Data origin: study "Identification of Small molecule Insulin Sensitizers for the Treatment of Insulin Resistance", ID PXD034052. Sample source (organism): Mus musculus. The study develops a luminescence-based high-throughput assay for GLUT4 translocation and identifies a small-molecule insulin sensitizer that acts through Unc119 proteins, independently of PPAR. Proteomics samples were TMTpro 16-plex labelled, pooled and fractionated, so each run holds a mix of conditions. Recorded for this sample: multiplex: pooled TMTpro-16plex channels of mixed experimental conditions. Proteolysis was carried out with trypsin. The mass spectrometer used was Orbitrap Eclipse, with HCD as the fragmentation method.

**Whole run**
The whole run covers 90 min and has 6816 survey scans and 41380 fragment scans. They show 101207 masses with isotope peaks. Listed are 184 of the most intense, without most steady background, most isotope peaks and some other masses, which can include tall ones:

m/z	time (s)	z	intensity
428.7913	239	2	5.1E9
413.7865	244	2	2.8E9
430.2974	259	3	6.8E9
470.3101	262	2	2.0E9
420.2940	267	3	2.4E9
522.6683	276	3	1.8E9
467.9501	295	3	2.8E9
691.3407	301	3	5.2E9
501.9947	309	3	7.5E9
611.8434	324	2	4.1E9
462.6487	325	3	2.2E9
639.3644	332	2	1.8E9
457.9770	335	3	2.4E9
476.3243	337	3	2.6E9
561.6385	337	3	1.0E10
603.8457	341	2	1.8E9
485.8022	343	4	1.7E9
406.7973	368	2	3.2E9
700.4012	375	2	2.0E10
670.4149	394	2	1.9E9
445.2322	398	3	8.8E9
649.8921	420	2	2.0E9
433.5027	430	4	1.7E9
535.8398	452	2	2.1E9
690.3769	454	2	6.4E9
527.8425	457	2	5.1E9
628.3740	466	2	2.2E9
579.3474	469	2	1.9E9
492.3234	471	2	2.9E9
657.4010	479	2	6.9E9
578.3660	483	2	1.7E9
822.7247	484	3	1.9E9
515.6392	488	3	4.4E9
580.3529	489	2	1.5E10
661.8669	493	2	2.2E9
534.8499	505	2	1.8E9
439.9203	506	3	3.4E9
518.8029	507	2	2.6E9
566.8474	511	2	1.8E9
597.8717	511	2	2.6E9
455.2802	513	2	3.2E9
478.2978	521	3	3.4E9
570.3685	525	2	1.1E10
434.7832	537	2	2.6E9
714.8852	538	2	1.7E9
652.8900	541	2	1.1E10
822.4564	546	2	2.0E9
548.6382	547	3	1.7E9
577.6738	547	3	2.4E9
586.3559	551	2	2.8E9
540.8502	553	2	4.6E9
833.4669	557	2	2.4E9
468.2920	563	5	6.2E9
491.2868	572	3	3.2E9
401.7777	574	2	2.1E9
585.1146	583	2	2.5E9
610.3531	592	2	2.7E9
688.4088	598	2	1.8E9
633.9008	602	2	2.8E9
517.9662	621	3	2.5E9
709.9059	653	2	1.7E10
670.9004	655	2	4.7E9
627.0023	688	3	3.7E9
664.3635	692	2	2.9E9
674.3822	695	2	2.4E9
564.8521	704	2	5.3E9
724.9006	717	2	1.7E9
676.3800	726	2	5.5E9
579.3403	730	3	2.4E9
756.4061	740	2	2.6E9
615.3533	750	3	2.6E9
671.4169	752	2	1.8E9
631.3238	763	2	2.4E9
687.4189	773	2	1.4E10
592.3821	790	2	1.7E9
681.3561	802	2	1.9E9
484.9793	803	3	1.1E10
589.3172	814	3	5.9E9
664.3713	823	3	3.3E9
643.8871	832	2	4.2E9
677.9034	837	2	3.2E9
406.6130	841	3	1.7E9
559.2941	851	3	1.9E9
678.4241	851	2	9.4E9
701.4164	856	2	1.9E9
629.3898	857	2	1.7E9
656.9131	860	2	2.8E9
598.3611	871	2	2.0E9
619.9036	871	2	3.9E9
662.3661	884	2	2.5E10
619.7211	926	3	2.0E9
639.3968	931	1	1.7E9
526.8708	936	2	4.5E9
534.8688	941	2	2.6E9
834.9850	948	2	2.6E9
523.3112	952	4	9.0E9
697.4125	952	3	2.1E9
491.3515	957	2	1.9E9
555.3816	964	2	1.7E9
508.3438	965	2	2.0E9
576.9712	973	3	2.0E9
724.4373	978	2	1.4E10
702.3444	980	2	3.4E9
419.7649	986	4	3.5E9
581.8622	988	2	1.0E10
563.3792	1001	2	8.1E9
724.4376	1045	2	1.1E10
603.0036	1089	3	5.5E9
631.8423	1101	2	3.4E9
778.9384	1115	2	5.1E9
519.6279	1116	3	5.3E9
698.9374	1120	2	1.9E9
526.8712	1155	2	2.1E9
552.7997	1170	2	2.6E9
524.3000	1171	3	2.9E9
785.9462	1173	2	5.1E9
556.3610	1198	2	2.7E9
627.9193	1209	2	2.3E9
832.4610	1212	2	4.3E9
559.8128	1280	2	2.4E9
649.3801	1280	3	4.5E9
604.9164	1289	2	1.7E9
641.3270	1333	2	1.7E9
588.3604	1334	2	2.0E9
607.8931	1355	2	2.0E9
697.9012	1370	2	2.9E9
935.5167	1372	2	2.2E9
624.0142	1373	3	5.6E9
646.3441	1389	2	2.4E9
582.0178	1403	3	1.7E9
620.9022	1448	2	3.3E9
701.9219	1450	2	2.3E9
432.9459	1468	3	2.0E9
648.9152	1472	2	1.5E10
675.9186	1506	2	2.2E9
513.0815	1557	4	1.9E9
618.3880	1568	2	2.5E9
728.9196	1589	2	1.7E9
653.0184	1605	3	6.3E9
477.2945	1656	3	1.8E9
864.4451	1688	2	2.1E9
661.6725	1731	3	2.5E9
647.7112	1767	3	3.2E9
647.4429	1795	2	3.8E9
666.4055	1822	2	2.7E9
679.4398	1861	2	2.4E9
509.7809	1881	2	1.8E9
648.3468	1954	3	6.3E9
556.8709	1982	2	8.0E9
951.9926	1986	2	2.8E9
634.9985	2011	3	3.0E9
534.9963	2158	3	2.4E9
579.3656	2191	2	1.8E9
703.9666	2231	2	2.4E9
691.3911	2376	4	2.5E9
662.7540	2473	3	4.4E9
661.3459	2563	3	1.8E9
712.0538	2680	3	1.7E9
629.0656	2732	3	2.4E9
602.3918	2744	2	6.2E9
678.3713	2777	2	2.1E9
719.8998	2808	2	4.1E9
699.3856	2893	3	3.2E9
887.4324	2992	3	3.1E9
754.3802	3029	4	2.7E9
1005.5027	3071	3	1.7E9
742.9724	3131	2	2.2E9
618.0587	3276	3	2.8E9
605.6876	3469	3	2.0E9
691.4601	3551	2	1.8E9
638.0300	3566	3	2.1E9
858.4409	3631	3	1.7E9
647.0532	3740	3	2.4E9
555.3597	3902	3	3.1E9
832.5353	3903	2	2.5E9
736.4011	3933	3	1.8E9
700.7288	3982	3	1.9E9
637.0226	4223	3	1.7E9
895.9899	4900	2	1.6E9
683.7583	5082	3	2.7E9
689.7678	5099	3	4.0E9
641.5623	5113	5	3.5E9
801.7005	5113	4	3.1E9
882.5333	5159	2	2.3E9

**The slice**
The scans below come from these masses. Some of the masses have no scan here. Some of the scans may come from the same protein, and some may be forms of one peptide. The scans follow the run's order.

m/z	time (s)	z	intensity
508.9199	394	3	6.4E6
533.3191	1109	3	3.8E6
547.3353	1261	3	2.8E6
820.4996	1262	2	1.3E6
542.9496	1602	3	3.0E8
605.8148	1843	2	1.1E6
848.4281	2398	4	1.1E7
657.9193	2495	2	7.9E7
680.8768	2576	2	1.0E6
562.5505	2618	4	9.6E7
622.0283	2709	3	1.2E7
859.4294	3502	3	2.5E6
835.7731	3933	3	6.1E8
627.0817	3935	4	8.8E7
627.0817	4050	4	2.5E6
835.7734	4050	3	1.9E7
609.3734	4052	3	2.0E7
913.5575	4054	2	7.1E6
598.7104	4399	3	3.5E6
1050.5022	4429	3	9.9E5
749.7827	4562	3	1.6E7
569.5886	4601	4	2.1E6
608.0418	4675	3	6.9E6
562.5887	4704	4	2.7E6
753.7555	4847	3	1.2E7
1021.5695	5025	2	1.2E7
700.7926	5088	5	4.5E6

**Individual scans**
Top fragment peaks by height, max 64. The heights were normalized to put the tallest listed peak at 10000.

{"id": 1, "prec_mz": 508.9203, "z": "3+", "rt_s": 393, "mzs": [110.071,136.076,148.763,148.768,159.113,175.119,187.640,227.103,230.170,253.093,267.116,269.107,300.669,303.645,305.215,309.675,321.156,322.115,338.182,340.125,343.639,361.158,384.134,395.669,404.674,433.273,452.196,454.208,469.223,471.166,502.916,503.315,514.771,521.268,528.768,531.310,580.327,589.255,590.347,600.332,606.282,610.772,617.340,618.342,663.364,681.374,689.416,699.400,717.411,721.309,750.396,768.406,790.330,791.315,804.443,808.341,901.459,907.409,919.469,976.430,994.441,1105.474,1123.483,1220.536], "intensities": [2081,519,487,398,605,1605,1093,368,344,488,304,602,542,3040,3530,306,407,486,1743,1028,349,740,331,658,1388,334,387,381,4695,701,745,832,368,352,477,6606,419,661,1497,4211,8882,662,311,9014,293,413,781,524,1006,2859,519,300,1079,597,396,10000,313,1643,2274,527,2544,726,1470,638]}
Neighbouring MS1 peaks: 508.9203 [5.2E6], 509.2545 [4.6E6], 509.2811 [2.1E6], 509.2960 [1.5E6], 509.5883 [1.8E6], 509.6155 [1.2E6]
Best match: (tmtpro)-PESVSDHMYR
Confidence: very strong, 99%
Fragment annotation: imm(H) at 110.071, imm(Y) at 136.076, y1 at 175.119, internal DH at 253.093, internal HM at 269.107, y4²⁺ at 303.645, intact tag at 305.215, y2-NH3 at 321.156, internal SDH-H2O at 322.115, y2 at 338.182, internal SDH at 340.125, y5²⁺ at 361.158, internal DHM at 384.134, y6-H2O²⁺ at 395.669, y6²⁺ at 404.674, y3-NH3 at 452.196, y7²⁺ at 454.208, y3 at 469.223, internal SDHM at 471.166, precursor-H2O³⁺ at 502.916, a2 at 503.315, b7²⁺ at 528.768, b2 at 531.310, y4-NH3 at 589.255, a3 at 590.347, b3-H2O at 600.332, y4 at 606.282, b3 at 618.342, a4 at 689.416, b4-H2O at 699.400, b4 at 717.411, y5 at 721.309, y6-H2O at 790.330, y6-NH3 at 791.315, b5 at 804.443, y6 at 808.341, b6-H2O at 901.459, y7 at 907.409, b6 at 919.469, y8-H2O at 976.430, y8 at 994.441, y9-H2O at 1105.474, y9 at 1123.483

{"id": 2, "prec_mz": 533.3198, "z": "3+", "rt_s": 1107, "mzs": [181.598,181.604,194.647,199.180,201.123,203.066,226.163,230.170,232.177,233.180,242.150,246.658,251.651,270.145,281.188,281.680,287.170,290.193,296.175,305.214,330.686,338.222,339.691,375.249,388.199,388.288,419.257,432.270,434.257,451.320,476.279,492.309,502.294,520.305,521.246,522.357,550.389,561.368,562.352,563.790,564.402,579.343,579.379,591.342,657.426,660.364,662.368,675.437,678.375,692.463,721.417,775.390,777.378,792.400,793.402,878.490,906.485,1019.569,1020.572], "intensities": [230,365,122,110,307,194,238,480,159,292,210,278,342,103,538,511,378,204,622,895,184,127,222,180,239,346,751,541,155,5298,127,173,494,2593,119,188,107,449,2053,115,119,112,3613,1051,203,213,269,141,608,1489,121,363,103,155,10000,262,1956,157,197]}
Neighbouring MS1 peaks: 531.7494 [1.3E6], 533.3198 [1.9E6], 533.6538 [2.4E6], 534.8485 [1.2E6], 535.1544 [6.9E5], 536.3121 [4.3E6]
Best match: (tmtpro)-NTASDILQK(tmtpro)
Confidence: very strong, 99%
Fragment annotation: internal SD at 203.066, y1²⁺ at 226.163, internal LQ at 242.150, y2-NH3²⁺ at 281.680, y2²⁺ at 290.193, intact tag at 305.214, y3-NH3²⁺ at 338.222, b1 at 419.257, y1 at 451.320, a2 at 492.309, b2-H2O at 502.294, b2 at 520.305, y2-H2O at 561.368, y2-NH3 at 562.352, y2 at 579.379, b3 at 591.342, b4-H2O at 660.364, y3-NH3 at 675.437, b4 at 678.375, y3 at 692.463, b5-H2O at 775.390, b5 at 793.402, a6 at 878.490, b6 at 906.485, b7 at 1019.569, b7 iso1 at 1020.572

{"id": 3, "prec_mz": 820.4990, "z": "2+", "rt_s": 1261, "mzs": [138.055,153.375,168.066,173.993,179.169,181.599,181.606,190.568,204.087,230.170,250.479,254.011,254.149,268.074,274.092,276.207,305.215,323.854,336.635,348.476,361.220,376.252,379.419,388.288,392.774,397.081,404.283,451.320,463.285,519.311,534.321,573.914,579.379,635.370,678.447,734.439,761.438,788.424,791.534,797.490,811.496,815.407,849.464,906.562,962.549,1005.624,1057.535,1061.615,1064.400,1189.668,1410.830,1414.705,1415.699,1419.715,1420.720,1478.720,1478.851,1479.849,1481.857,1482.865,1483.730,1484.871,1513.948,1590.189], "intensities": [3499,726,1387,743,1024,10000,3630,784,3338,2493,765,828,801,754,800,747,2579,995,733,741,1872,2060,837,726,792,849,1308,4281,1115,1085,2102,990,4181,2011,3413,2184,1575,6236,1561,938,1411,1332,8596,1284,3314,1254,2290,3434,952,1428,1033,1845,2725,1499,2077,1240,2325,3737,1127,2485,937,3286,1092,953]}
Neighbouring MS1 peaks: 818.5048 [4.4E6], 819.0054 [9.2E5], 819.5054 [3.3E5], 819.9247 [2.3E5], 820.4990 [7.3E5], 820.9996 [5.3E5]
Best match: (tmtpro)-ASATVDIVQK(tmtpro)
Confidence: very strong, 99%
Fragment annotation: intact tag at 305.215, b1 at 376.252, y1 at 451.320, b2 at 463.285, b3 at 534.321, y2 at 579.379, b4 at 635.370, y3 at 678.447, b5 at 734.439, y4 at 791.534, precursor-H2O²⁺ at 811.496, b6 at 849.464, y5 at 906.562, b7 at 962.549, y6 at 1005.624, b8 at 1061.615, b9 at 1189.668

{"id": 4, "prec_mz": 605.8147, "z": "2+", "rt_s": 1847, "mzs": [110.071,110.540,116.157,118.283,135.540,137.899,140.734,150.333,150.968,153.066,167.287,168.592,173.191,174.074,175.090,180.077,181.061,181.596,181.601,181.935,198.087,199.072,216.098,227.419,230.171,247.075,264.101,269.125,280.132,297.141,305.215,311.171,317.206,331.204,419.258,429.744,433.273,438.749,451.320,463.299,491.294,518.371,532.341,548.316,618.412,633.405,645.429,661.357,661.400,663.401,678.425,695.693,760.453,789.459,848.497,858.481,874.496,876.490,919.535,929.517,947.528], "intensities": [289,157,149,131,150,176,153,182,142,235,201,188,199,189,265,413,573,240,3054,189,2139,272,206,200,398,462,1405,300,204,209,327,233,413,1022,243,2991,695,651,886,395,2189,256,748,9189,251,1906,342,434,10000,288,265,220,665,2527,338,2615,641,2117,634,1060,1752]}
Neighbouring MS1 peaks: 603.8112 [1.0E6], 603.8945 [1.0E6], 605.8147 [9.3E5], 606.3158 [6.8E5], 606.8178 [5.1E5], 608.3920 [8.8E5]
Best match: (tmtpro)-WGIQSAMN
Confidence: very strong, 99%
Fragment annotation: internal QS-H2O at 198.087, internal QS at 216.098, y2-NH3 at 247.075, y2 at 264.101, intact tag at 305.215, a1 at 463.299, b1 at 491.294, b2 at 548.316, a3 at 633.405, b3 at 661.400, b4 at 789.459, a5 at 848.497, b5-H2O at 858.481, b5 at 876.490, a6 at 919.535, b6-H2O at 929.517, b6 at 947.528

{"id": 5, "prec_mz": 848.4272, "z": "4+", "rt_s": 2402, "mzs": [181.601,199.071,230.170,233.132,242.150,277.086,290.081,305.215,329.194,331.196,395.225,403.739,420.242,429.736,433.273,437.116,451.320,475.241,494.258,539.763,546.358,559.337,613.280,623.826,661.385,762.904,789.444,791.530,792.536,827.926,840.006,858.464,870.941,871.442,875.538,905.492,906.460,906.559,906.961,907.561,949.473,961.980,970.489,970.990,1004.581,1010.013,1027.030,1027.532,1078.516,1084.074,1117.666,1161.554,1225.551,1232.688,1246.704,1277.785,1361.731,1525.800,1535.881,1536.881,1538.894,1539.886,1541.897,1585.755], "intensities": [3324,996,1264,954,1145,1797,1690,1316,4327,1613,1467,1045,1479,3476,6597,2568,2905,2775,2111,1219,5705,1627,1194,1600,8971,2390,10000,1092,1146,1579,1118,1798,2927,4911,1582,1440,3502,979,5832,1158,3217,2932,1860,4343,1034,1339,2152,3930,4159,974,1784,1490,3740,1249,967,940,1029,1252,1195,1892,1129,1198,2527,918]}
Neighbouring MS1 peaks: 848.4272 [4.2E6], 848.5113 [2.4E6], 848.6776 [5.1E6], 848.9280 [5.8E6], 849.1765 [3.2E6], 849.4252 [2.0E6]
Best match: (tmtpro)-QLDQC(cam)EM(ox)ILQASEYEDLENK(tmtpro)PGR
Confidence: very strong, 99%
Fragment annotation: internal LQ at 242.150, internal EM(ox) at 277.086, internal C(cam)E at 290.081, intact tag at 305.215, y3 at 329.194, b1 at 433.273, internal C(cam)EM(ox) at 437.116, b2 at 546.358, y7²⁺ at 559.337, b3 at 661.385, y10²⁺ at 762.904, b4 at 789.444, y12²⁺ at 870.941, y12²⁺ iso1 at 871.442, y5 at 875.538, y13²⁺ at 906.460, y13²⁺ iso1 at 906.961, b5 at 949.473, y14-NH3²⁺ at 961.980, y14²⁺ at 970.489, y6 at 1004.581, y15²⁺ at 1027.030, y15²⁺ iso1 at 1027.532, b6 at 1078.516, y7 at 1117.666, b7-CH4SO at 1161.554, b7 at 1225.551, y8 at 1232.688, y9 at 1361.731

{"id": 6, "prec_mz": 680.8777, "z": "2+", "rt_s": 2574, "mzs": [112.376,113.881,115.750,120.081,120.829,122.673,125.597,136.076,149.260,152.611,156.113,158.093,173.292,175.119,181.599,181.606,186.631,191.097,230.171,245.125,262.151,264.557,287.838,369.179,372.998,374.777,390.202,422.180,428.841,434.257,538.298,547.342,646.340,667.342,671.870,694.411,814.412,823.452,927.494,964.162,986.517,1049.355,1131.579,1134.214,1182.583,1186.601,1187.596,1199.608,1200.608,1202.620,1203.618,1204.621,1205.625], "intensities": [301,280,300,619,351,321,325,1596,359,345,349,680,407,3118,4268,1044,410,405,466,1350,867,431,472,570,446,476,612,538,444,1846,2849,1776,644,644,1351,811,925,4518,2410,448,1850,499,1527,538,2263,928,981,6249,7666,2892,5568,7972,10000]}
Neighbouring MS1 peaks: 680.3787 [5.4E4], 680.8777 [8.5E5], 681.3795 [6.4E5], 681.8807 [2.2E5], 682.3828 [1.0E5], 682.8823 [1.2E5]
Best match: (tmtpro)-ELFEYISR
Confidence: very strong, 99%
Fragment annotation: imm(F) at 120.081, imm(Y) at 136.076, y1-NH3 at 158.093, y1 at 175.119, y2-NH3 at 245.125, y2 at 262.151, internal LFE at 390.202, b1 at 434.257, y4 at 538.298, b2 at 547.342, y5 at 667.342, precursor-H2O²⁺ at 671.870, b3 at 694.411, y6 at 814.412, b4 at 823.452, y7 at 927.494, b5 at 986.517

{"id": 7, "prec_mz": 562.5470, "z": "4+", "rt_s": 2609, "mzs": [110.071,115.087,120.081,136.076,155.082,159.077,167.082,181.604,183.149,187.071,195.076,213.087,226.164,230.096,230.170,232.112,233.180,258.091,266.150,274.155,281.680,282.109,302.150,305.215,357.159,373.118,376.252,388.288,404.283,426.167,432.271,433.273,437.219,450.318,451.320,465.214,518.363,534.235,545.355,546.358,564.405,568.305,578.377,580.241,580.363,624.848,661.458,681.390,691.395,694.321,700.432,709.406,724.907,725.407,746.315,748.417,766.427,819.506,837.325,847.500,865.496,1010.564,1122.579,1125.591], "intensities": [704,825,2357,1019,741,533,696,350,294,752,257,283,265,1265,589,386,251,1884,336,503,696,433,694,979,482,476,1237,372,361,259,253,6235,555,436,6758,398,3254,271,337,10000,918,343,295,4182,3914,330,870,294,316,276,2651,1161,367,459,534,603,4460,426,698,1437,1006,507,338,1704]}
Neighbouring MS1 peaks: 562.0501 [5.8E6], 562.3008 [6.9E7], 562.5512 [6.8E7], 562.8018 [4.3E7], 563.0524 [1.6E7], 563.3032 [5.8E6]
Best match: (tmtpro)-AGLPGFYDPC(cam)VGEEK(tmtpro)
Confidence: very strong, 99%
Fragment annotation: imm(F) at 120.081, imm(Y) at 136.076, internal PG at 155.082, internal GE-CO at 159.077, internal GE at 187.071, internal DP at 213.087, y1²⁺ at 226.164, internal PC(cam)-CO at 230.096, internal PC(cam) at 258.091, y2-H2O²⁺ at 281.680, internal PGF at 302.150, intact tag at 305.215, internal PC(cam)V at 357.159, internal DPC(cam) at 373.118, b1 at 376.252, internal FYD at 426.167, b2 at 433.273, y1 at 451.320, internal PGFY at 465.214, a3 at 518.363, b3 at 546.358, internal PGFYD at 580.241, y2 at 580.363, y3-H2O at 691.395, b5 at 700.432, y3 at 709.406, y4-H2O at 748.417, y4 at 766.427, a6 at 819.506, b6 at 847.500, y5 at 865.496, b7 at 1010.564, y7 at 1122.579, b8 at 1125.591

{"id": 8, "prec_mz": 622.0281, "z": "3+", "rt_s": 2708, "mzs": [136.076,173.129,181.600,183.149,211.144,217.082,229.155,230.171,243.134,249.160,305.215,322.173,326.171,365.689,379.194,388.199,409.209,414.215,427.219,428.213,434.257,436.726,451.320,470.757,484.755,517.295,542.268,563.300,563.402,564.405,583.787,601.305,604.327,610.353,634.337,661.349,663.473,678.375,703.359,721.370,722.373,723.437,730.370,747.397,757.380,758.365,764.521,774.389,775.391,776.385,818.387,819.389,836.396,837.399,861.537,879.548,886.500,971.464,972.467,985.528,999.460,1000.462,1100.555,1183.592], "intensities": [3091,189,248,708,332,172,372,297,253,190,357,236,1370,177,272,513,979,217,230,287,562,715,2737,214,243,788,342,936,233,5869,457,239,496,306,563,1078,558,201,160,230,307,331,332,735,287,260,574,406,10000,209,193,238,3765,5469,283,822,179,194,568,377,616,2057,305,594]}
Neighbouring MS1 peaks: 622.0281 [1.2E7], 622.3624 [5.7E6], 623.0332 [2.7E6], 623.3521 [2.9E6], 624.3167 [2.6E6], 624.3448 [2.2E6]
Best match: unidentified

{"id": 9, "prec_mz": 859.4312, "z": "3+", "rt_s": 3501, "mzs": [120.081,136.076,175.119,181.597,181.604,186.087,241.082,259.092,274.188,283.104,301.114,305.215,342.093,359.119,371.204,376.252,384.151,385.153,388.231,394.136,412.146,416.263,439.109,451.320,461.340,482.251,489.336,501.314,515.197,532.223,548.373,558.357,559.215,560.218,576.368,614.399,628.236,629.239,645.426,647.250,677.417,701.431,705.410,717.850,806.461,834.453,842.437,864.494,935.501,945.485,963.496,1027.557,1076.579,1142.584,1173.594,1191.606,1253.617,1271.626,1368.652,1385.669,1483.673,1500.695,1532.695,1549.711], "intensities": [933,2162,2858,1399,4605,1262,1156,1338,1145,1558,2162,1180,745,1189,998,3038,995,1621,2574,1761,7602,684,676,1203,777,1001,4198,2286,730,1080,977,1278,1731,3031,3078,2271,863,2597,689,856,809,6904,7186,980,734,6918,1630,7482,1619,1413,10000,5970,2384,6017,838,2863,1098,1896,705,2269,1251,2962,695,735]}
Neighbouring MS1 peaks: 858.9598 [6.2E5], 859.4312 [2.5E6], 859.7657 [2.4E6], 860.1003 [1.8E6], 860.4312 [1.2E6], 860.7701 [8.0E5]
Best match: (tmtpro)-ALSEEELDNEDYYSLLNVR
Confidence: very strong, 99%
Fragment annotation: imm(Y) at 136.076, y1 at 175.119, internal EE-H2O at 241.082, internal EE at 259.092, y2 at 274.188, intact tag at 305.215, internal DNE at 359.119, y3-NH3 at 371.204, b1 at 376.252, y3 at 388.231, a2 at 461.340, b2 at 489.336, y4 at 501.314, a3 at 548.373, b3-H2O at 558.357, b3 at 576.368, y5 at 614.399, a4 at 677.417, y6 at 701.431, b4 at 705.410, a5 at 806.461, b5 at 834.453, y7 at 864.494, a6 at 935.501, b6-H2O at 945.485, b6 at 963.496, y8 at 1027.557, b7 at 1076.579, y9 at 1142.584, b8-H2O at 1173.594, b8 at 1191.606, y10-H2O at 1253.617, y10 at 1271.626, y11-NH3 at 1368.652, y11 at 1385.669, y12-NH3 at 1483.673, y12 at 1500.695, b11-NH3 at 1532.695, b11 at 1549.711

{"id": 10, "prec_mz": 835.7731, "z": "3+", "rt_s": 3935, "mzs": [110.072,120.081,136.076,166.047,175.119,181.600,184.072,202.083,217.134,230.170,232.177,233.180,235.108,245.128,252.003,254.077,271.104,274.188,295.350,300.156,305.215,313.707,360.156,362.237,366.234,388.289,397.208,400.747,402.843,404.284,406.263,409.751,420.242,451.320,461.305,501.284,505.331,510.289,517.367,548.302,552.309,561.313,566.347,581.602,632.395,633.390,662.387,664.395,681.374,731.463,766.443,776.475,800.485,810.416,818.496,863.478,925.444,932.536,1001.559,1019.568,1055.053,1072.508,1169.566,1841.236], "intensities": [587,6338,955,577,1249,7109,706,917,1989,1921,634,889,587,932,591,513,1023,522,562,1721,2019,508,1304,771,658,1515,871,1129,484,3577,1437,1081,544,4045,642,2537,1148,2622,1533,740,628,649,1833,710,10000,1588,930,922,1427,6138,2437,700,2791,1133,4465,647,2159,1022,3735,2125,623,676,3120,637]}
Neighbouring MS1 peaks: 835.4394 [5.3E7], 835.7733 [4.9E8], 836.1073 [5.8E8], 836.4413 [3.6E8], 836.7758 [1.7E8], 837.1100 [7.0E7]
Best match: (tmtpro)-VLDVSNSFAVPFDEDDK(tmtpro)
Confidence: very strong, 99%
Fragment annotation: imm(F) at 120.081, internal SN-H2O at 184.072, internal SN at 202.083, internal PF-CO at 217.134, internal SF at 235.108, internal PF at 245.128, intact tag at 305.215, internal PFD at 360.156, b1 at 404.284, y1 at 451.320, b2 at 517.367, y2 at 566.347, b3 at 632.395, y3 at 681.374, b4 at 731.463, b5-H2O at 800.485, y4 at 810.416, b5 at 818.496, y5 at 925.444, b6 at 932.536, b7-H2O at 1001.559, b7 at 1019.568, y6 at 1072.508, y7 at 1169.566

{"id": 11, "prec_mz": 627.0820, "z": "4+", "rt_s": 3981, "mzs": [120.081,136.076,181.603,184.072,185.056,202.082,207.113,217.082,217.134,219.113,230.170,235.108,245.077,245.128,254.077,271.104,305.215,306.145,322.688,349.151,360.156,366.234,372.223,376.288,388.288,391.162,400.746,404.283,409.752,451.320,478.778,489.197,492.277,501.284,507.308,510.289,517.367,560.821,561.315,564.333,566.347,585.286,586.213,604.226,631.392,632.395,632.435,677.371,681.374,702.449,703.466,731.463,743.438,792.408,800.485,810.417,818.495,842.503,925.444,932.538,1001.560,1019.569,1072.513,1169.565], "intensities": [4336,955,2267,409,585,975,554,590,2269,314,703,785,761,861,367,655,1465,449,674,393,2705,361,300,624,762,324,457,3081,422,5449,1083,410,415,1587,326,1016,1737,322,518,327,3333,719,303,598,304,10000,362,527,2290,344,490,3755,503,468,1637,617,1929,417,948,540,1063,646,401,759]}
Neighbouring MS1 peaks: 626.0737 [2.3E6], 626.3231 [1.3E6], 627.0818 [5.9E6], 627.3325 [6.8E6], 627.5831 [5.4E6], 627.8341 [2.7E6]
Same neutral mass as scan 10, in a different charge state. Recurring here: that scan's b7, y1, y2, y3, y4, y5, y6 and y7.
Best match: (tmtpro)-VLDVSNSFAVPFDEDDK(tmtpro)
Confidence: very strong, 99%
Fragment annotation: imm(F) at 120.081, internal SN-H2O at 184.072, internal SN at 202.082, internal SF-CO at 207.113, internal DE-CO at 217.082, internal PF-CO at 217.134, internal FA at 219.113, internal SF at 235.108, internal DE at 245.077, internal PF at 245.128, intact tag at 305.215, internal SFA at 306.145, internal NSF at 349.151, internal PFD at 360.156, a1 at 376.288, b1 at 404.283, y1 at 451.320, internal PFDE at 489.197, b2 at 517.367, y2 at 566.347, y7²⁺ at 585.286, internal PFDED at 604.226, b3 at 632.395, y3 at 681.374, a4 at 703.466, b4 at 731.463, y4-H2O at 792.408, b5-H2O at 800.485, y4 at 810.417, b5 at 818.495, y5 at 925.444, b6 at 932.538, b7-H2O at 1001.560, b7 at 1019.569, y6 at 1072.513, y7 at 1169.565

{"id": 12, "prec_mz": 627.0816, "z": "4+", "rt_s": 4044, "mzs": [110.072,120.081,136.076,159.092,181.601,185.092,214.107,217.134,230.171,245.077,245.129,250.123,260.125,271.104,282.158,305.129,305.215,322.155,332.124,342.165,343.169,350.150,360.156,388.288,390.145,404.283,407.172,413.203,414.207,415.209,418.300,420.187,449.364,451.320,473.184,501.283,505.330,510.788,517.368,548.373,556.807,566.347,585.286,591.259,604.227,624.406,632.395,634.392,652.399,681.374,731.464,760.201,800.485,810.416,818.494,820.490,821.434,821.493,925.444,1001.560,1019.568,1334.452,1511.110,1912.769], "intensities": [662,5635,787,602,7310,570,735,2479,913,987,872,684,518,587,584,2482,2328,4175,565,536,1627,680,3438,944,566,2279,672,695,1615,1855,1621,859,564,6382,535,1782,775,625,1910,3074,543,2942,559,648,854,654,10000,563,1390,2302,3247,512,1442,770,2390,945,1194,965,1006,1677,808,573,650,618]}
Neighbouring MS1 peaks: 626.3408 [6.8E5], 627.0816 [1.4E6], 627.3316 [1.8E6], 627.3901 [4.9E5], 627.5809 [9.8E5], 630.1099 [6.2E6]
The same neutral mass as scan 10, in a different charge state, but 2 min later. Recurring here: that scan's b4, b5, b7, y1, y2, y3, y4 and y5.
Best match: (tmtpro)-VLDVSNSFAVPFDEDDK(tmtpro)
Confidence: very strong, 99%
Fragment annotation: imm(F) at 120.081, internal PF-CO at 217.134, internal DE at 245.077, internal PF at 245.129, intact tag at 305.215, internal PFD at 360.156, b1 at 404.283, internal NSFA at 420.187, y1 at 451.320, b2 at 517.368, y2 at 566.347, y7²⁺ at 585.286, internal PFDED at 604.227, b3 at 632.395, y3 at 681.374, b4 at 731.464, b5-H2O at 800.485, y4 at 810.416, b5 at 818.494, y5 at 925.444, b7-H2O at 1001.560, b7 at 1019.568

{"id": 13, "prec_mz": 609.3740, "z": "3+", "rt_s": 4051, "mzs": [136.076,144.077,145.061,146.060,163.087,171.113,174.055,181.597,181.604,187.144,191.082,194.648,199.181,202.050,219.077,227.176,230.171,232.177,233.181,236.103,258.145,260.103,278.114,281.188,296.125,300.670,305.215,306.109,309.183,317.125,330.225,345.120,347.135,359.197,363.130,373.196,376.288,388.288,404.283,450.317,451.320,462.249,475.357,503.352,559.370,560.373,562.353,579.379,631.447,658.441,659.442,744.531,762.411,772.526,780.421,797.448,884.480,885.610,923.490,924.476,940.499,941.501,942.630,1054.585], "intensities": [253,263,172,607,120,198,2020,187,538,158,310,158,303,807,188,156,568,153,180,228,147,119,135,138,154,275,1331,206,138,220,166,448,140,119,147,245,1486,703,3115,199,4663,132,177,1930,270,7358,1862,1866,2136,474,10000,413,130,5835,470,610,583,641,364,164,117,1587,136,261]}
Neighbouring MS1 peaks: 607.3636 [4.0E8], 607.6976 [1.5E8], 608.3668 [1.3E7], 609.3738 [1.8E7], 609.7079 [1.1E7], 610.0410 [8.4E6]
Best match: (tmtpro)-VVGVLLGSW(diox)QK(tmtpro)
Confidence: strong, 90%
Fragment annotation: internal GS at 145.061, internal LG at 171.113, internal LL-CO at 199.181, internal LL at 227.176, internal LGS at 258.145, internal SW(diox)-CO at 278.114, intact tag at 305.215, internal SW(diox) at 306.109, internal GSW(diox)-H2O at 345.120, internal W(diox)Q at 347.135, internal GSW(diox) at 363.130, a1 at 376.288, b1 at 404.283, y1 at 451.320, y5-H2O²⁺ at 462.249, a2 at 475.357, b2 at 503.352, b3 at 560.373, y2-NH3 at 562.353, y2 at 579.379, a4 at 631.447, b4 at 659.442, a5 at 744.531, b5 at 772.526, y3-NH3 at 780.421, y3 at 797.448, y4 at 884.480, b6 at 885.610, y5-H2O at 923.490, y5-NH3 at 924.476, y5 at 941.501, b7 at 942.630, y6 at 1054.585

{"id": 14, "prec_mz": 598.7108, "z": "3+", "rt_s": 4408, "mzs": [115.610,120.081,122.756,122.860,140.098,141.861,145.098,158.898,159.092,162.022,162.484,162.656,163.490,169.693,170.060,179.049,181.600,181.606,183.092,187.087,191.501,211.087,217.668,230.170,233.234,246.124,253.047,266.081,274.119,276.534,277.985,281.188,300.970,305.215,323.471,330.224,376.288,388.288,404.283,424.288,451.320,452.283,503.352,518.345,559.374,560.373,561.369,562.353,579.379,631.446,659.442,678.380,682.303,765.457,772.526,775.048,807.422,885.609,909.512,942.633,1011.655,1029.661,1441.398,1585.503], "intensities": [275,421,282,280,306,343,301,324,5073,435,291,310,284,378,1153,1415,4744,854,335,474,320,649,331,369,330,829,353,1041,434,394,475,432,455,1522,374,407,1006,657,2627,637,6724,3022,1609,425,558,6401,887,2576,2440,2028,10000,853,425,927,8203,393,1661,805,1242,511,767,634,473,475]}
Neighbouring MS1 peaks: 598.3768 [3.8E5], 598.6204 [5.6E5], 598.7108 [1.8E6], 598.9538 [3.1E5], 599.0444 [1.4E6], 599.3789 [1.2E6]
Compared with scan 13, this peptide measures about 31.99 Da lighter. Shared peaks include that scan's b2, b3, b4, b5, b6, b7, y1 and y2. Moved by the same mass: scan 13's y3 to 765.457, y5 to 909.512.
Best match: (tmtpro)-VVGVLLGSWQK(tmtpro)
Confidence: very strong, 99%
Fragment annotation: imm(W) at 159.092, internal SW-CO at 246.124, internal SW at 274.119, intact tag at 305.215, a1 at 376.288, b1 at 404.283, y1 at 451.320, b2 at 503.352, b3 at 560.373, y2-H2O at 561.369, y2-NH3 at 562.353, y2 at 579.379, a4 at 631.446, b4 at 659.442, y3 at 765.457, b5 at 772.526, b6 at 885.609, y5 at 909.512, b7 at 942.633, b8-H2O at 1011.655, b8 at 1029.661

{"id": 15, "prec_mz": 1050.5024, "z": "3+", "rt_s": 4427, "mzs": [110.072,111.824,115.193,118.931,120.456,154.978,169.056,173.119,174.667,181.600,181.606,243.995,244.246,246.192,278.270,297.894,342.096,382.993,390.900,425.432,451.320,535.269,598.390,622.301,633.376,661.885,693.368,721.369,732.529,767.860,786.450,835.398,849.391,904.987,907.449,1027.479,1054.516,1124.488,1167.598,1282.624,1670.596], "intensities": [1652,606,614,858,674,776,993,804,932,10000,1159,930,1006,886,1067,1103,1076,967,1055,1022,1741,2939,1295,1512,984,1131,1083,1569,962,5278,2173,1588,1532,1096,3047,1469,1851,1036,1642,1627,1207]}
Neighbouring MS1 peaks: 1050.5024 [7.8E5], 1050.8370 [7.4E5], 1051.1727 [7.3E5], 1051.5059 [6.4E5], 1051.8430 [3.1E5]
Best match: (tmtpro)-DDSVWFLDHDYLENM(ox)YGMFK(tmtpro)
Confidence: very strong, 98%
Fragment annotation: imm(H) at 110.072, y1 at 451.320, b2 at 535.269, y2 at 598.390, b3 at 622.301, b4 at 721.369, b10²⁺ at 767.860, y4 at 786.450, b11²⁺ at 849.391, b5 at 907.449, b14²⁺ at 1027.479, b6 at 1054.516, b7 at 1167.598, b8 at 1282.624

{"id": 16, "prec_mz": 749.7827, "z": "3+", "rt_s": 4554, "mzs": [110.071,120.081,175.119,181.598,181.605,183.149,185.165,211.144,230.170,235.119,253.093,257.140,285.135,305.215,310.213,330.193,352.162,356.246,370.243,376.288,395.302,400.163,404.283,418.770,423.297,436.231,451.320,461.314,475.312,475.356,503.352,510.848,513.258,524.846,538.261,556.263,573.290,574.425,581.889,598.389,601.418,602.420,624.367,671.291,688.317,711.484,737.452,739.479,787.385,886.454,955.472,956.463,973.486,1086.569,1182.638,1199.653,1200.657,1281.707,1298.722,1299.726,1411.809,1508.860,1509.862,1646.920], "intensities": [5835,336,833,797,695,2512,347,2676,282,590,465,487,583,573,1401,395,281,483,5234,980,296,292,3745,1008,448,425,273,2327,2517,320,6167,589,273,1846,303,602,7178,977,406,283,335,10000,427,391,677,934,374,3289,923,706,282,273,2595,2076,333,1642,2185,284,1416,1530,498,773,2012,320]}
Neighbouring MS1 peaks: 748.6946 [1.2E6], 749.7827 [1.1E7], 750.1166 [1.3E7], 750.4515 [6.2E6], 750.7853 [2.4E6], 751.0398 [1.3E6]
Best match: (tmtpro)-VVVHPLVLLSVVDHFNR
Confidence: very strong, 99%
Fragment annotation: imm(H) at 110.071, imm(F) at 120.081, y1 at 175.119, internal PL-CO at 183.149, internal PL at 211.144, internal HP at 235.119, internal DH at 253.093, internal HF-CO at 257.140, internal HF at 285.135, intact tag at 305.215, internal PLV at 310.213, internal VDH at 352.162, b4²⁺ at 370.243, a1 at 376.288, internal DHF at 400.163, b1 at 404.283, b5²⁺ at 418.770, internal PLVL at 423.297, y3 at 436.231, b6²⁺ at 475.312, a2 at 475.356, b2 at 503.352, b7²⁺ at 524.846, y4-NH3 at 556.263, y4 at 573.290, a3 at 574.425, b3 at 602.420, y5-NH3 at 671.291, y5 at 688.317, a4 at 711.484, b4 at 739.479, y6 at 787.385, y7 at 886.454, y8-H2O at 955.472, y8-NH3 at 956.463, y8 at 973.486, y9 at 1086.569, y10-NH3 at 1182.638, y10 at 1199.653, y10 iso1 at 1200.657, y11-NH3 at 1281.707, y11 at 1298.722, y11 iso1 at 1299.726, y12 at 1411.809, y13 at 1508.860

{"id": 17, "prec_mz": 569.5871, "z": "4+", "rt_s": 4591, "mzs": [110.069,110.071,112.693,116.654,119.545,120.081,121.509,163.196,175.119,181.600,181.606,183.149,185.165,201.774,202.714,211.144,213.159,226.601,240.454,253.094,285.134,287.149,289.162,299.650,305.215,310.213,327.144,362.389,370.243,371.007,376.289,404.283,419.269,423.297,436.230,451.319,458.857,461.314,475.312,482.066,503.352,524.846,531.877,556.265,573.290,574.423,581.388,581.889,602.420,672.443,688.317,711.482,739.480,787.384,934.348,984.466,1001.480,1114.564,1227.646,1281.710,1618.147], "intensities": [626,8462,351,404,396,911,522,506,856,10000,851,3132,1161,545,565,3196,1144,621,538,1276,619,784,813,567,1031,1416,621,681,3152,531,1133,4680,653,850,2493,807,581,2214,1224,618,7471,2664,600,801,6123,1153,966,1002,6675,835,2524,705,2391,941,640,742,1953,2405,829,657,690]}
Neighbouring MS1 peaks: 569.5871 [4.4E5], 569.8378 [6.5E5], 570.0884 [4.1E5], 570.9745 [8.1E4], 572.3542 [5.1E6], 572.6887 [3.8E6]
Compared with scan 16, this peptide measures about 27.99 Da heavier. Recurring here: that scan's b4²⁺, b6²⁺, b7²⁺, y1, y3, y4, y5 and y6. Shifted by that mass: scan 16's y8 to 1001.480, y9 to 1114.564, y10 to 1227.646.
Best match: (tmtpro)-VVVHPLVLLS(fo)VVDHFNR
Confidence: strong, 90%
Fragment annotation: imm(H) at 110.071, imm(F) at 120.081, y1 at 175.119, internal PL-CO at 183.149, internal LV-CO at 185.165, internal PL at 211.144, internal LV at 213.159, internal DH at 253.094, internal HF at 285.134, y4²⁺ at 287.149, y2 at 289.162, intact tag at 305.215, internal PLV at 310.213, b4²⁺ at 370.243, a1 at 376.289, b1 at 404.283, internal PLVL at 423.297, y3 at 436.230, b6²⁺ at 475.312, b2 at 503.352, b7²⁺ at 524.846, y4-NH3 at 556.265, y4 at 573.290, a3 at 574.423, b8²⁺ at 581.388, b8²⁺ iso1 at 581.889, b3 at 602.420, y5 at 688.317, a4 at 711.482, b4 at 739.480, y6 at 787.384, y8 at 1001.480, y9 at 1114.564, y10 at 1227.646

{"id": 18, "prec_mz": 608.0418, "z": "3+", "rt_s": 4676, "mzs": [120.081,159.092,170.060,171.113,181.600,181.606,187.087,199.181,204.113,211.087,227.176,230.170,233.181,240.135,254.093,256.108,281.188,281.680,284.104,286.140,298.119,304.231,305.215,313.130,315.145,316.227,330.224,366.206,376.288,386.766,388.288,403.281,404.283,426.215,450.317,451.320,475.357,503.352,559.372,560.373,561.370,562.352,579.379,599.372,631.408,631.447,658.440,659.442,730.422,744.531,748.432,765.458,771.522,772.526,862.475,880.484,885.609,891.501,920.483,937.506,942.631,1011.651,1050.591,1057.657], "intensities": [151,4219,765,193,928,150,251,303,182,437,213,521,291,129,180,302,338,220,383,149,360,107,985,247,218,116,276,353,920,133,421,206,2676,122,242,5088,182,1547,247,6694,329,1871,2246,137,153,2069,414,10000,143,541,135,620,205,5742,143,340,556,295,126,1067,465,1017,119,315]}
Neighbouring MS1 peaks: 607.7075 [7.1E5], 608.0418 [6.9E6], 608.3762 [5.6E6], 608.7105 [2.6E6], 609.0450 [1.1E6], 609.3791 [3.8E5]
Compared with scan 14, the neutral mass is about 27.99 Da heavier. Recurring here: scan 14's b3, b4, b5, b6, b7, y1, y2 and y3. Shifted by that mass: scan 14's b8 to 1057.657, y5 to 937.506.
Best match: (tmtpro)-VVGVLLGS(fo)WQK(tmtpro)
Confidence: strong, 90%
Fragment annotation: imm(W) at 159.092, internal LG at 171.113, internal LL-CO at 199.181, internal LL at 227.176, y2-NH3²⁺ at 281.680, internal LGS(fo) at 286.140, intact tag at 305.215, internal WQ at 315.145, a1 at 376.288, b1 at 404.283, y1 at 451.320, a2 at 475.357, b2 at 503.352, b3 at 560.373, y2-H2O at 561.370, y2-NH3 at 562.352, y2 at 579.379, a4 at 631.447, b4 at 659.442, a5 at 744.531, y3-NH3 at 748.432, y3 at 765.458, b5 at 772.526, y4-H2O at 862.475, y4 at 880.484, b6 at 885.609, y5-NH3 at 920.483, y5 at 937.506, b7 at 942.631, y6 at 1050.591, b8 at 1057.657

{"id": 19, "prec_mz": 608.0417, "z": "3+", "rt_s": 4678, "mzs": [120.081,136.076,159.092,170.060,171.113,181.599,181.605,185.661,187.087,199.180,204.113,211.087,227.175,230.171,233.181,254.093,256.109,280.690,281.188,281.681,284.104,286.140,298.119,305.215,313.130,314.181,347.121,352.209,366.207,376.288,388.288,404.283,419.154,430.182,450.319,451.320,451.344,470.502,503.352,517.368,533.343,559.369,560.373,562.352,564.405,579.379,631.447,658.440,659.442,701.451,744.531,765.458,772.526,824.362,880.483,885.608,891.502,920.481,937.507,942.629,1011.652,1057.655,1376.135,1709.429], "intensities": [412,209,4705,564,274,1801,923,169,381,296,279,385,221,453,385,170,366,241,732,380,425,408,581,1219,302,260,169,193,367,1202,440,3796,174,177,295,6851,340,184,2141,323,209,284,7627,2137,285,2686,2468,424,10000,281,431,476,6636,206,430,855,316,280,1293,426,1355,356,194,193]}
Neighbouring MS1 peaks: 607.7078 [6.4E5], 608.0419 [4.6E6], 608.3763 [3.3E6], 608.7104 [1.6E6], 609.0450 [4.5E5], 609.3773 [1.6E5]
The same precursor as scan 18 and at about the same time. The peaks in common include scan 18's b6, b7, b8, y1, y2, y3, y4 and y5.
Best match: (tmtpro)-VVGVLLGS(fo)WQK(tmtpro)
Confidence: strong, 90%
Fragment annotation: imm(W) at 159.092, internal LG at 171.113, internal LL-CO at 199.180, internal LL at 227.175, y2-NH3²⁺ at 281.681, internal LGS(fo) at 286.140, intact tag at 305.215, a1 at 376.288, b1 at 404.283, y1 at 451.320, b2 at 503.352, b3 at 560.373, y2-NH3 at 562.352, y2 at 579.379, a4 at 631.447, b4 at 659.442, a5 at 744.531, y3 at 765.458, b5 at 772.526, y4 at 880.483, b6 at 885.608, y5-NH3 at 920.481, y5 at 937.507, b7 at 942.629, b8 at 1057.655

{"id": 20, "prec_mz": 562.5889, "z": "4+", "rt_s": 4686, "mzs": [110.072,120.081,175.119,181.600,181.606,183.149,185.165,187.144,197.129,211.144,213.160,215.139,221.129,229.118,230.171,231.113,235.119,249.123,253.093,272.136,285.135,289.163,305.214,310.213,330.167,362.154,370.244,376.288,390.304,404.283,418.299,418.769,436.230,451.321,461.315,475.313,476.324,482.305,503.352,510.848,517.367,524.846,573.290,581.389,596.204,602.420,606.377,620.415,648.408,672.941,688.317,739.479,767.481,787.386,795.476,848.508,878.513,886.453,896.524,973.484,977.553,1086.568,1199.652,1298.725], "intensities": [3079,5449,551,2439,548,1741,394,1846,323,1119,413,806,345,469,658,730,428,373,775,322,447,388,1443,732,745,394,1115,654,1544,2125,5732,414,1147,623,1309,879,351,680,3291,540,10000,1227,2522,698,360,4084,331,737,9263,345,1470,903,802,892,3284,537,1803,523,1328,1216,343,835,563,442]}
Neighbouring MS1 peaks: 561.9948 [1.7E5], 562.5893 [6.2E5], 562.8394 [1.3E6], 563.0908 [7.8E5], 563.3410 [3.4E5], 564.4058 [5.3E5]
The same neutral mass as scan 16, in a different charge state, but 2 min later. Recurring here: scan 16's y4, y5, y6, y7, y8, y9, y10 and y11.
Best match: (tmtpro)-VVVHPLVLLSVVDHFNR
Confidence: very strong, 99%
Fragment annotation: imm(H) at 110.072, imm(F) at 120.081, y1 at 175.119, y2-NH3 at 272.136, y2 at 289.163, intact tag at 305.214, internal PLV at 310.213, b4²⁺ at 370.244, a1 at 376.288, b1 at 404.283, b5²⁺ at 418.769, y3 at 436.230, b6²⁺ at 475.313, b2 at 503.352, b7²⁺ at 524.846, y4 at 573.290, b8²⁺ at 581.389, b3 at 602.420, y5 at 688.317, b4 at 739.479, y6 at 787.386, y7 at 886.453, y8 at 973.484, y9 at 1086.568, y10 at 1199.652, y11 at 1298.725

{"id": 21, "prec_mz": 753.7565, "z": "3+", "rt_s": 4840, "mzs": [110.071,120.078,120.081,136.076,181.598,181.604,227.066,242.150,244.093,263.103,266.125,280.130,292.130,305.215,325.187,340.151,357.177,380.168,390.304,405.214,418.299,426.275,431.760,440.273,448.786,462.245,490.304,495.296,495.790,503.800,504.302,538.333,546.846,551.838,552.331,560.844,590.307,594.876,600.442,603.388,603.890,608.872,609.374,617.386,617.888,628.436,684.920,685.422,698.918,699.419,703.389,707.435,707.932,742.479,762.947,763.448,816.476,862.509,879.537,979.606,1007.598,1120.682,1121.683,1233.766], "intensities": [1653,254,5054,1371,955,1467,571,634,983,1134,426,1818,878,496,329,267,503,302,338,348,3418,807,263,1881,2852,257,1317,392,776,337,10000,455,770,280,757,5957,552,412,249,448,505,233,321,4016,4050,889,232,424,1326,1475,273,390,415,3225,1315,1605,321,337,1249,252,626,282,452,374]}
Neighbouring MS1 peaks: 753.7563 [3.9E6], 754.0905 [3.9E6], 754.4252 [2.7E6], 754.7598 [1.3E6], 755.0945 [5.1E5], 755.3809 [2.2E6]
Best match: (tmtpro)-LPINHQIIYQLQDVFN
Confidence: very strong, 99%
Fragment annotation: imm(H) at 110.071, imm(F) at 120.081, imm(Y) at 136.076, internal QI at 242.150, internal QD at 244.093, y2-NH3 at 263.103, internal HQ at 266.125, y2 at 280.130, internal YQ at 292.130, intact tag at 305.215, internal PIN at 325.187, internal LQD at 357.177, internal NHQ at 380.168, a1 at 390.304, internal IYQ at 405.214, b1 at 418.299, b5-NH3²⁺ at 431.760, b5²⁺ at 440.273, internal PINH at 462.245, b6-H2O²⁺ at 495.296, b6-NH3²⁺ at 495.790, b6²⁺ at 504.302, b7-H2O²⁺ at 551.838, b7-NH3²⁺ at 552.331, b7²⁺ at 560.844, internal PINHQ at 590.307, a3 at 600.442, b8-NH3²⁺ at 608.872, b8-NH3²⁺ iso1 at 609.374, b8²⁺ at 617.386, b8²⁺ iso1 at 617.888, b3 at 628.436, b9²⁺ at 698.918, b9²⁺ iso1 at 699.419, internal PINHQI at 703.389, b4 at 742.479, b10²⁺ at 762.947, b10²⁺ iso1 at 763.448, b5-NH3 at 862.509, b5 at 879.537, a6 at 979.606, b6 at 1007.598, b7 at 1120.682, b8 at 1233.766

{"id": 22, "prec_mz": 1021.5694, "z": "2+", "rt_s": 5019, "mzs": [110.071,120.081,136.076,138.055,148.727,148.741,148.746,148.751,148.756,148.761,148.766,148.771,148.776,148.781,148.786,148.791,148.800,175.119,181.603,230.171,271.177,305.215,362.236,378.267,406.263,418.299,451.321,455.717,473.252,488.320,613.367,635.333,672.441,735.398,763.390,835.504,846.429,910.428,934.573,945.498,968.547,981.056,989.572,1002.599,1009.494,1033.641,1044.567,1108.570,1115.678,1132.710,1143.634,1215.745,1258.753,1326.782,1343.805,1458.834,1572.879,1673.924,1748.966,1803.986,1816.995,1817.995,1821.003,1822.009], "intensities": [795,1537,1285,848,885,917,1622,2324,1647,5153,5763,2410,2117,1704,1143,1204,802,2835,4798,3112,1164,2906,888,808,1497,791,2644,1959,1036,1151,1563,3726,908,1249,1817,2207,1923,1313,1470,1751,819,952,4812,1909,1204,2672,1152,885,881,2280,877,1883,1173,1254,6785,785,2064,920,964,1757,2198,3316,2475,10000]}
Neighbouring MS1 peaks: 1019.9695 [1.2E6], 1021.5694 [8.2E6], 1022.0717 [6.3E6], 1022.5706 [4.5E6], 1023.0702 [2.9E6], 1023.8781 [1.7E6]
Best match: (tmtpro)-TNDQM(ox)VVVYLASLIR
Confidence: very strong, 99%
Fragment annotation: imm(Y) at 136.076, y1 at 175.119, y2-NH3 at 271.177, intact tag at 305.215, a1 at 378.267, b1 at 406.263, y4 at 488.320, b3 at 635.333, y6 at 672.441, a4 at 735.398, b4 at 763.390, y7 at 835.504, b5-CH4SO at 846.429, b5 at 910.428, y8 at 934.573, b6-CH4SO at 945.498, precursor-CH4SO²⁺ at 989.572, b6 at 1009.494, y9 at 1033.641, b7-CH4SO at 1044.567, b7 at 1108.570, y10-NH3 at 1115.678, y10 at 1132.710, b8-CH4SO at 1143.634, y11-CH4SO at 1215.745, y12-CH4SO at 1343.805, y13-CH4SO at 1458.834, y14-CH4SO at 1572.879

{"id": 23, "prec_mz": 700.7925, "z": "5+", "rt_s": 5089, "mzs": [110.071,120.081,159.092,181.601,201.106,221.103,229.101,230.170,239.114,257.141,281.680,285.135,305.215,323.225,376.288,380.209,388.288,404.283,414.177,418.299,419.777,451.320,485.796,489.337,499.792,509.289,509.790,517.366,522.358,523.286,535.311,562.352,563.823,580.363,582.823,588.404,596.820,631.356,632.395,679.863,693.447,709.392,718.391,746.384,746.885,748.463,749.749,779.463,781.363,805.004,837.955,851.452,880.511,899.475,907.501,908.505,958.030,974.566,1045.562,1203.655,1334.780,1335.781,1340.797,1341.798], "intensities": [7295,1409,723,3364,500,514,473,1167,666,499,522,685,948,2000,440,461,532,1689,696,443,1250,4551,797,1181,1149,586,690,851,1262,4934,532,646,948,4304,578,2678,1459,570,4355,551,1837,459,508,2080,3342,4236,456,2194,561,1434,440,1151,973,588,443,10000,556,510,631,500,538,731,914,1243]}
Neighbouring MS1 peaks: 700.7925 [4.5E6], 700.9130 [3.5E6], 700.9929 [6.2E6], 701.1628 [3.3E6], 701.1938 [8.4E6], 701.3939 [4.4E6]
Best match: (tmtpro)-LAVIHC(cam)AGYSDPILVHTLWQDIIEK(tmtpro)
Confidence: very strong, 99%
Fragment annotation: imm(H) at 110.071, imm(W) at 159.092, y2-H2O²⁺ at 281.680, intact tag at 305.215, b1 at 418.299, b5²⁺ at 419.777, y1 at 451.320, b2 at 489.337, b6²⁺ at 499.792, b7²⁺ at 535.311, y2-H2O at 562.352, b8²⁺ at 563.823, y2 at 580.363, b3 at 588.404, b10-H2O²⁺ at 679.863, y3 at 693.447, b11²⁺ at 746.384, b11²⁺ iso1 at 746.885, b13²⁺ at 851.452

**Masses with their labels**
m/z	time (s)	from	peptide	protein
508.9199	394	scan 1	(tmtpro)-PESVSDHMYR	Hddc2
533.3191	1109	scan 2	(tmtpro)-NTASDILQK(tmtpro)	Dnajc11
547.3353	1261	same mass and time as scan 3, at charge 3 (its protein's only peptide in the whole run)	(tmtpro)-ASATVDIVQK(tmtpro)	Ap4b1 (rests on one peptide)
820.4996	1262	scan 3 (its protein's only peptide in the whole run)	(tmtpro)-ASATVDIVQK(tmtpro)	Ap4b1 (rests on one peptide)
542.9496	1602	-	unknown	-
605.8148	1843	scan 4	(tmtpro)-WGIQSAMN	Dnajc11
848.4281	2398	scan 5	(tmtpro)-QLDQC(cam)EM(ox)ILQASEYEDLENK(tmtpro)PGR	Hddc2
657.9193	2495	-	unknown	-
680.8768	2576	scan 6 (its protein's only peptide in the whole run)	(tmtpro)-ELFEYISR	Ift46 (rests on one peptide)
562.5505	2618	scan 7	(tmtpro)-AGLPGFYDPC(cam)VGEEK(tmtpro)	Dnajc11
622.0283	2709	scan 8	unknown	-
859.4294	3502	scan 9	(tmtpro)-ALSEEELDNEDYYSLLNVR	Dnajc11
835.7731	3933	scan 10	(tmtpro)-VLDVSNSFAVPFDEDDK(tmtpro)	Psmd7
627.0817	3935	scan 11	(tmtpro)-VLDVSNSFAVPFDEDDK(tmtpro)	Psmd7
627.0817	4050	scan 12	(tmtpro)-VLDVSNSFAVPFDEDDK(tmtpro)	Psmd7
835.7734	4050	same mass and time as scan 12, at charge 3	(tmtpro)-VLDVSNSFAVPFDEDDK(tmtpro)	Psmd7
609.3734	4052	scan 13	(tmtpro)-VVGVLLGSW(diox)QK(tmtpro)	Psmd7
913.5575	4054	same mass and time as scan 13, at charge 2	(tmtpro)-VVGVLLGSW(diox)QK(tmtpro)	Psmd7
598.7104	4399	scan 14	(tmtpro)-VVGVLLGSWQK(tmtpro)	Psmd7
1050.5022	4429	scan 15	(tmtpro)-DDSVWFLDHDYLENM(ox)YGMFK(tmtpro)	Psmd7
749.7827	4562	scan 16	(tmtpro)-VVVHPLVLLSVVDHFNR	Psmd7
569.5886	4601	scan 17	(tmtpro)-VVVHPLVLLS(fo)VVDHFNR	Psmd7
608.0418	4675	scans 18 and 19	(tmtpro)-VVGVLLGS(fo)WQK(tmtpro)	Psmd7
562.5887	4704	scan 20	(tmtpro)-VVVHPLVLLSVVDHFNR	Psmd7
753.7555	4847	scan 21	(tmtpro)-LPINHQIIYQLQDVFN	Psmd7
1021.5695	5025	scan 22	(tmtpro)-TNDQM(ox)VVVYLASLIR	Psmd7
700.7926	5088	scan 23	(tmtpro)-LAVIHC(cam)AGYSDPILVHTLWQDIIEK(tmtpro)	Nup155

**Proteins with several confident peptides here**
- Scans 1 and 5: 2 peptides of 5'-deoxynucleotidase HDDC2 (Hddc2, Q3SXD3). These scans cover residues 38-47 and 136-158 of its 199 residues.
- Scans 2, 4, 7 and 9: 4 peptides of DnaJ homolog subfamily C member 11 (Dnajc11, Q5U458). These scans cover residues 4-22, 274-281, 426-434 and 509-523 of its 559 residues.
- Scans 10, 11, 12, 13, 14, 15, 16, 17, 18, 19, 20, 21 and 22: 6 peptides of 26S proteasome non-ATPase regulatory subunit 7 (Psmd7, P26516). These scans cover residues 9-25, 35-45, 47-83, 220-235 and 253-267 of its 321 residues.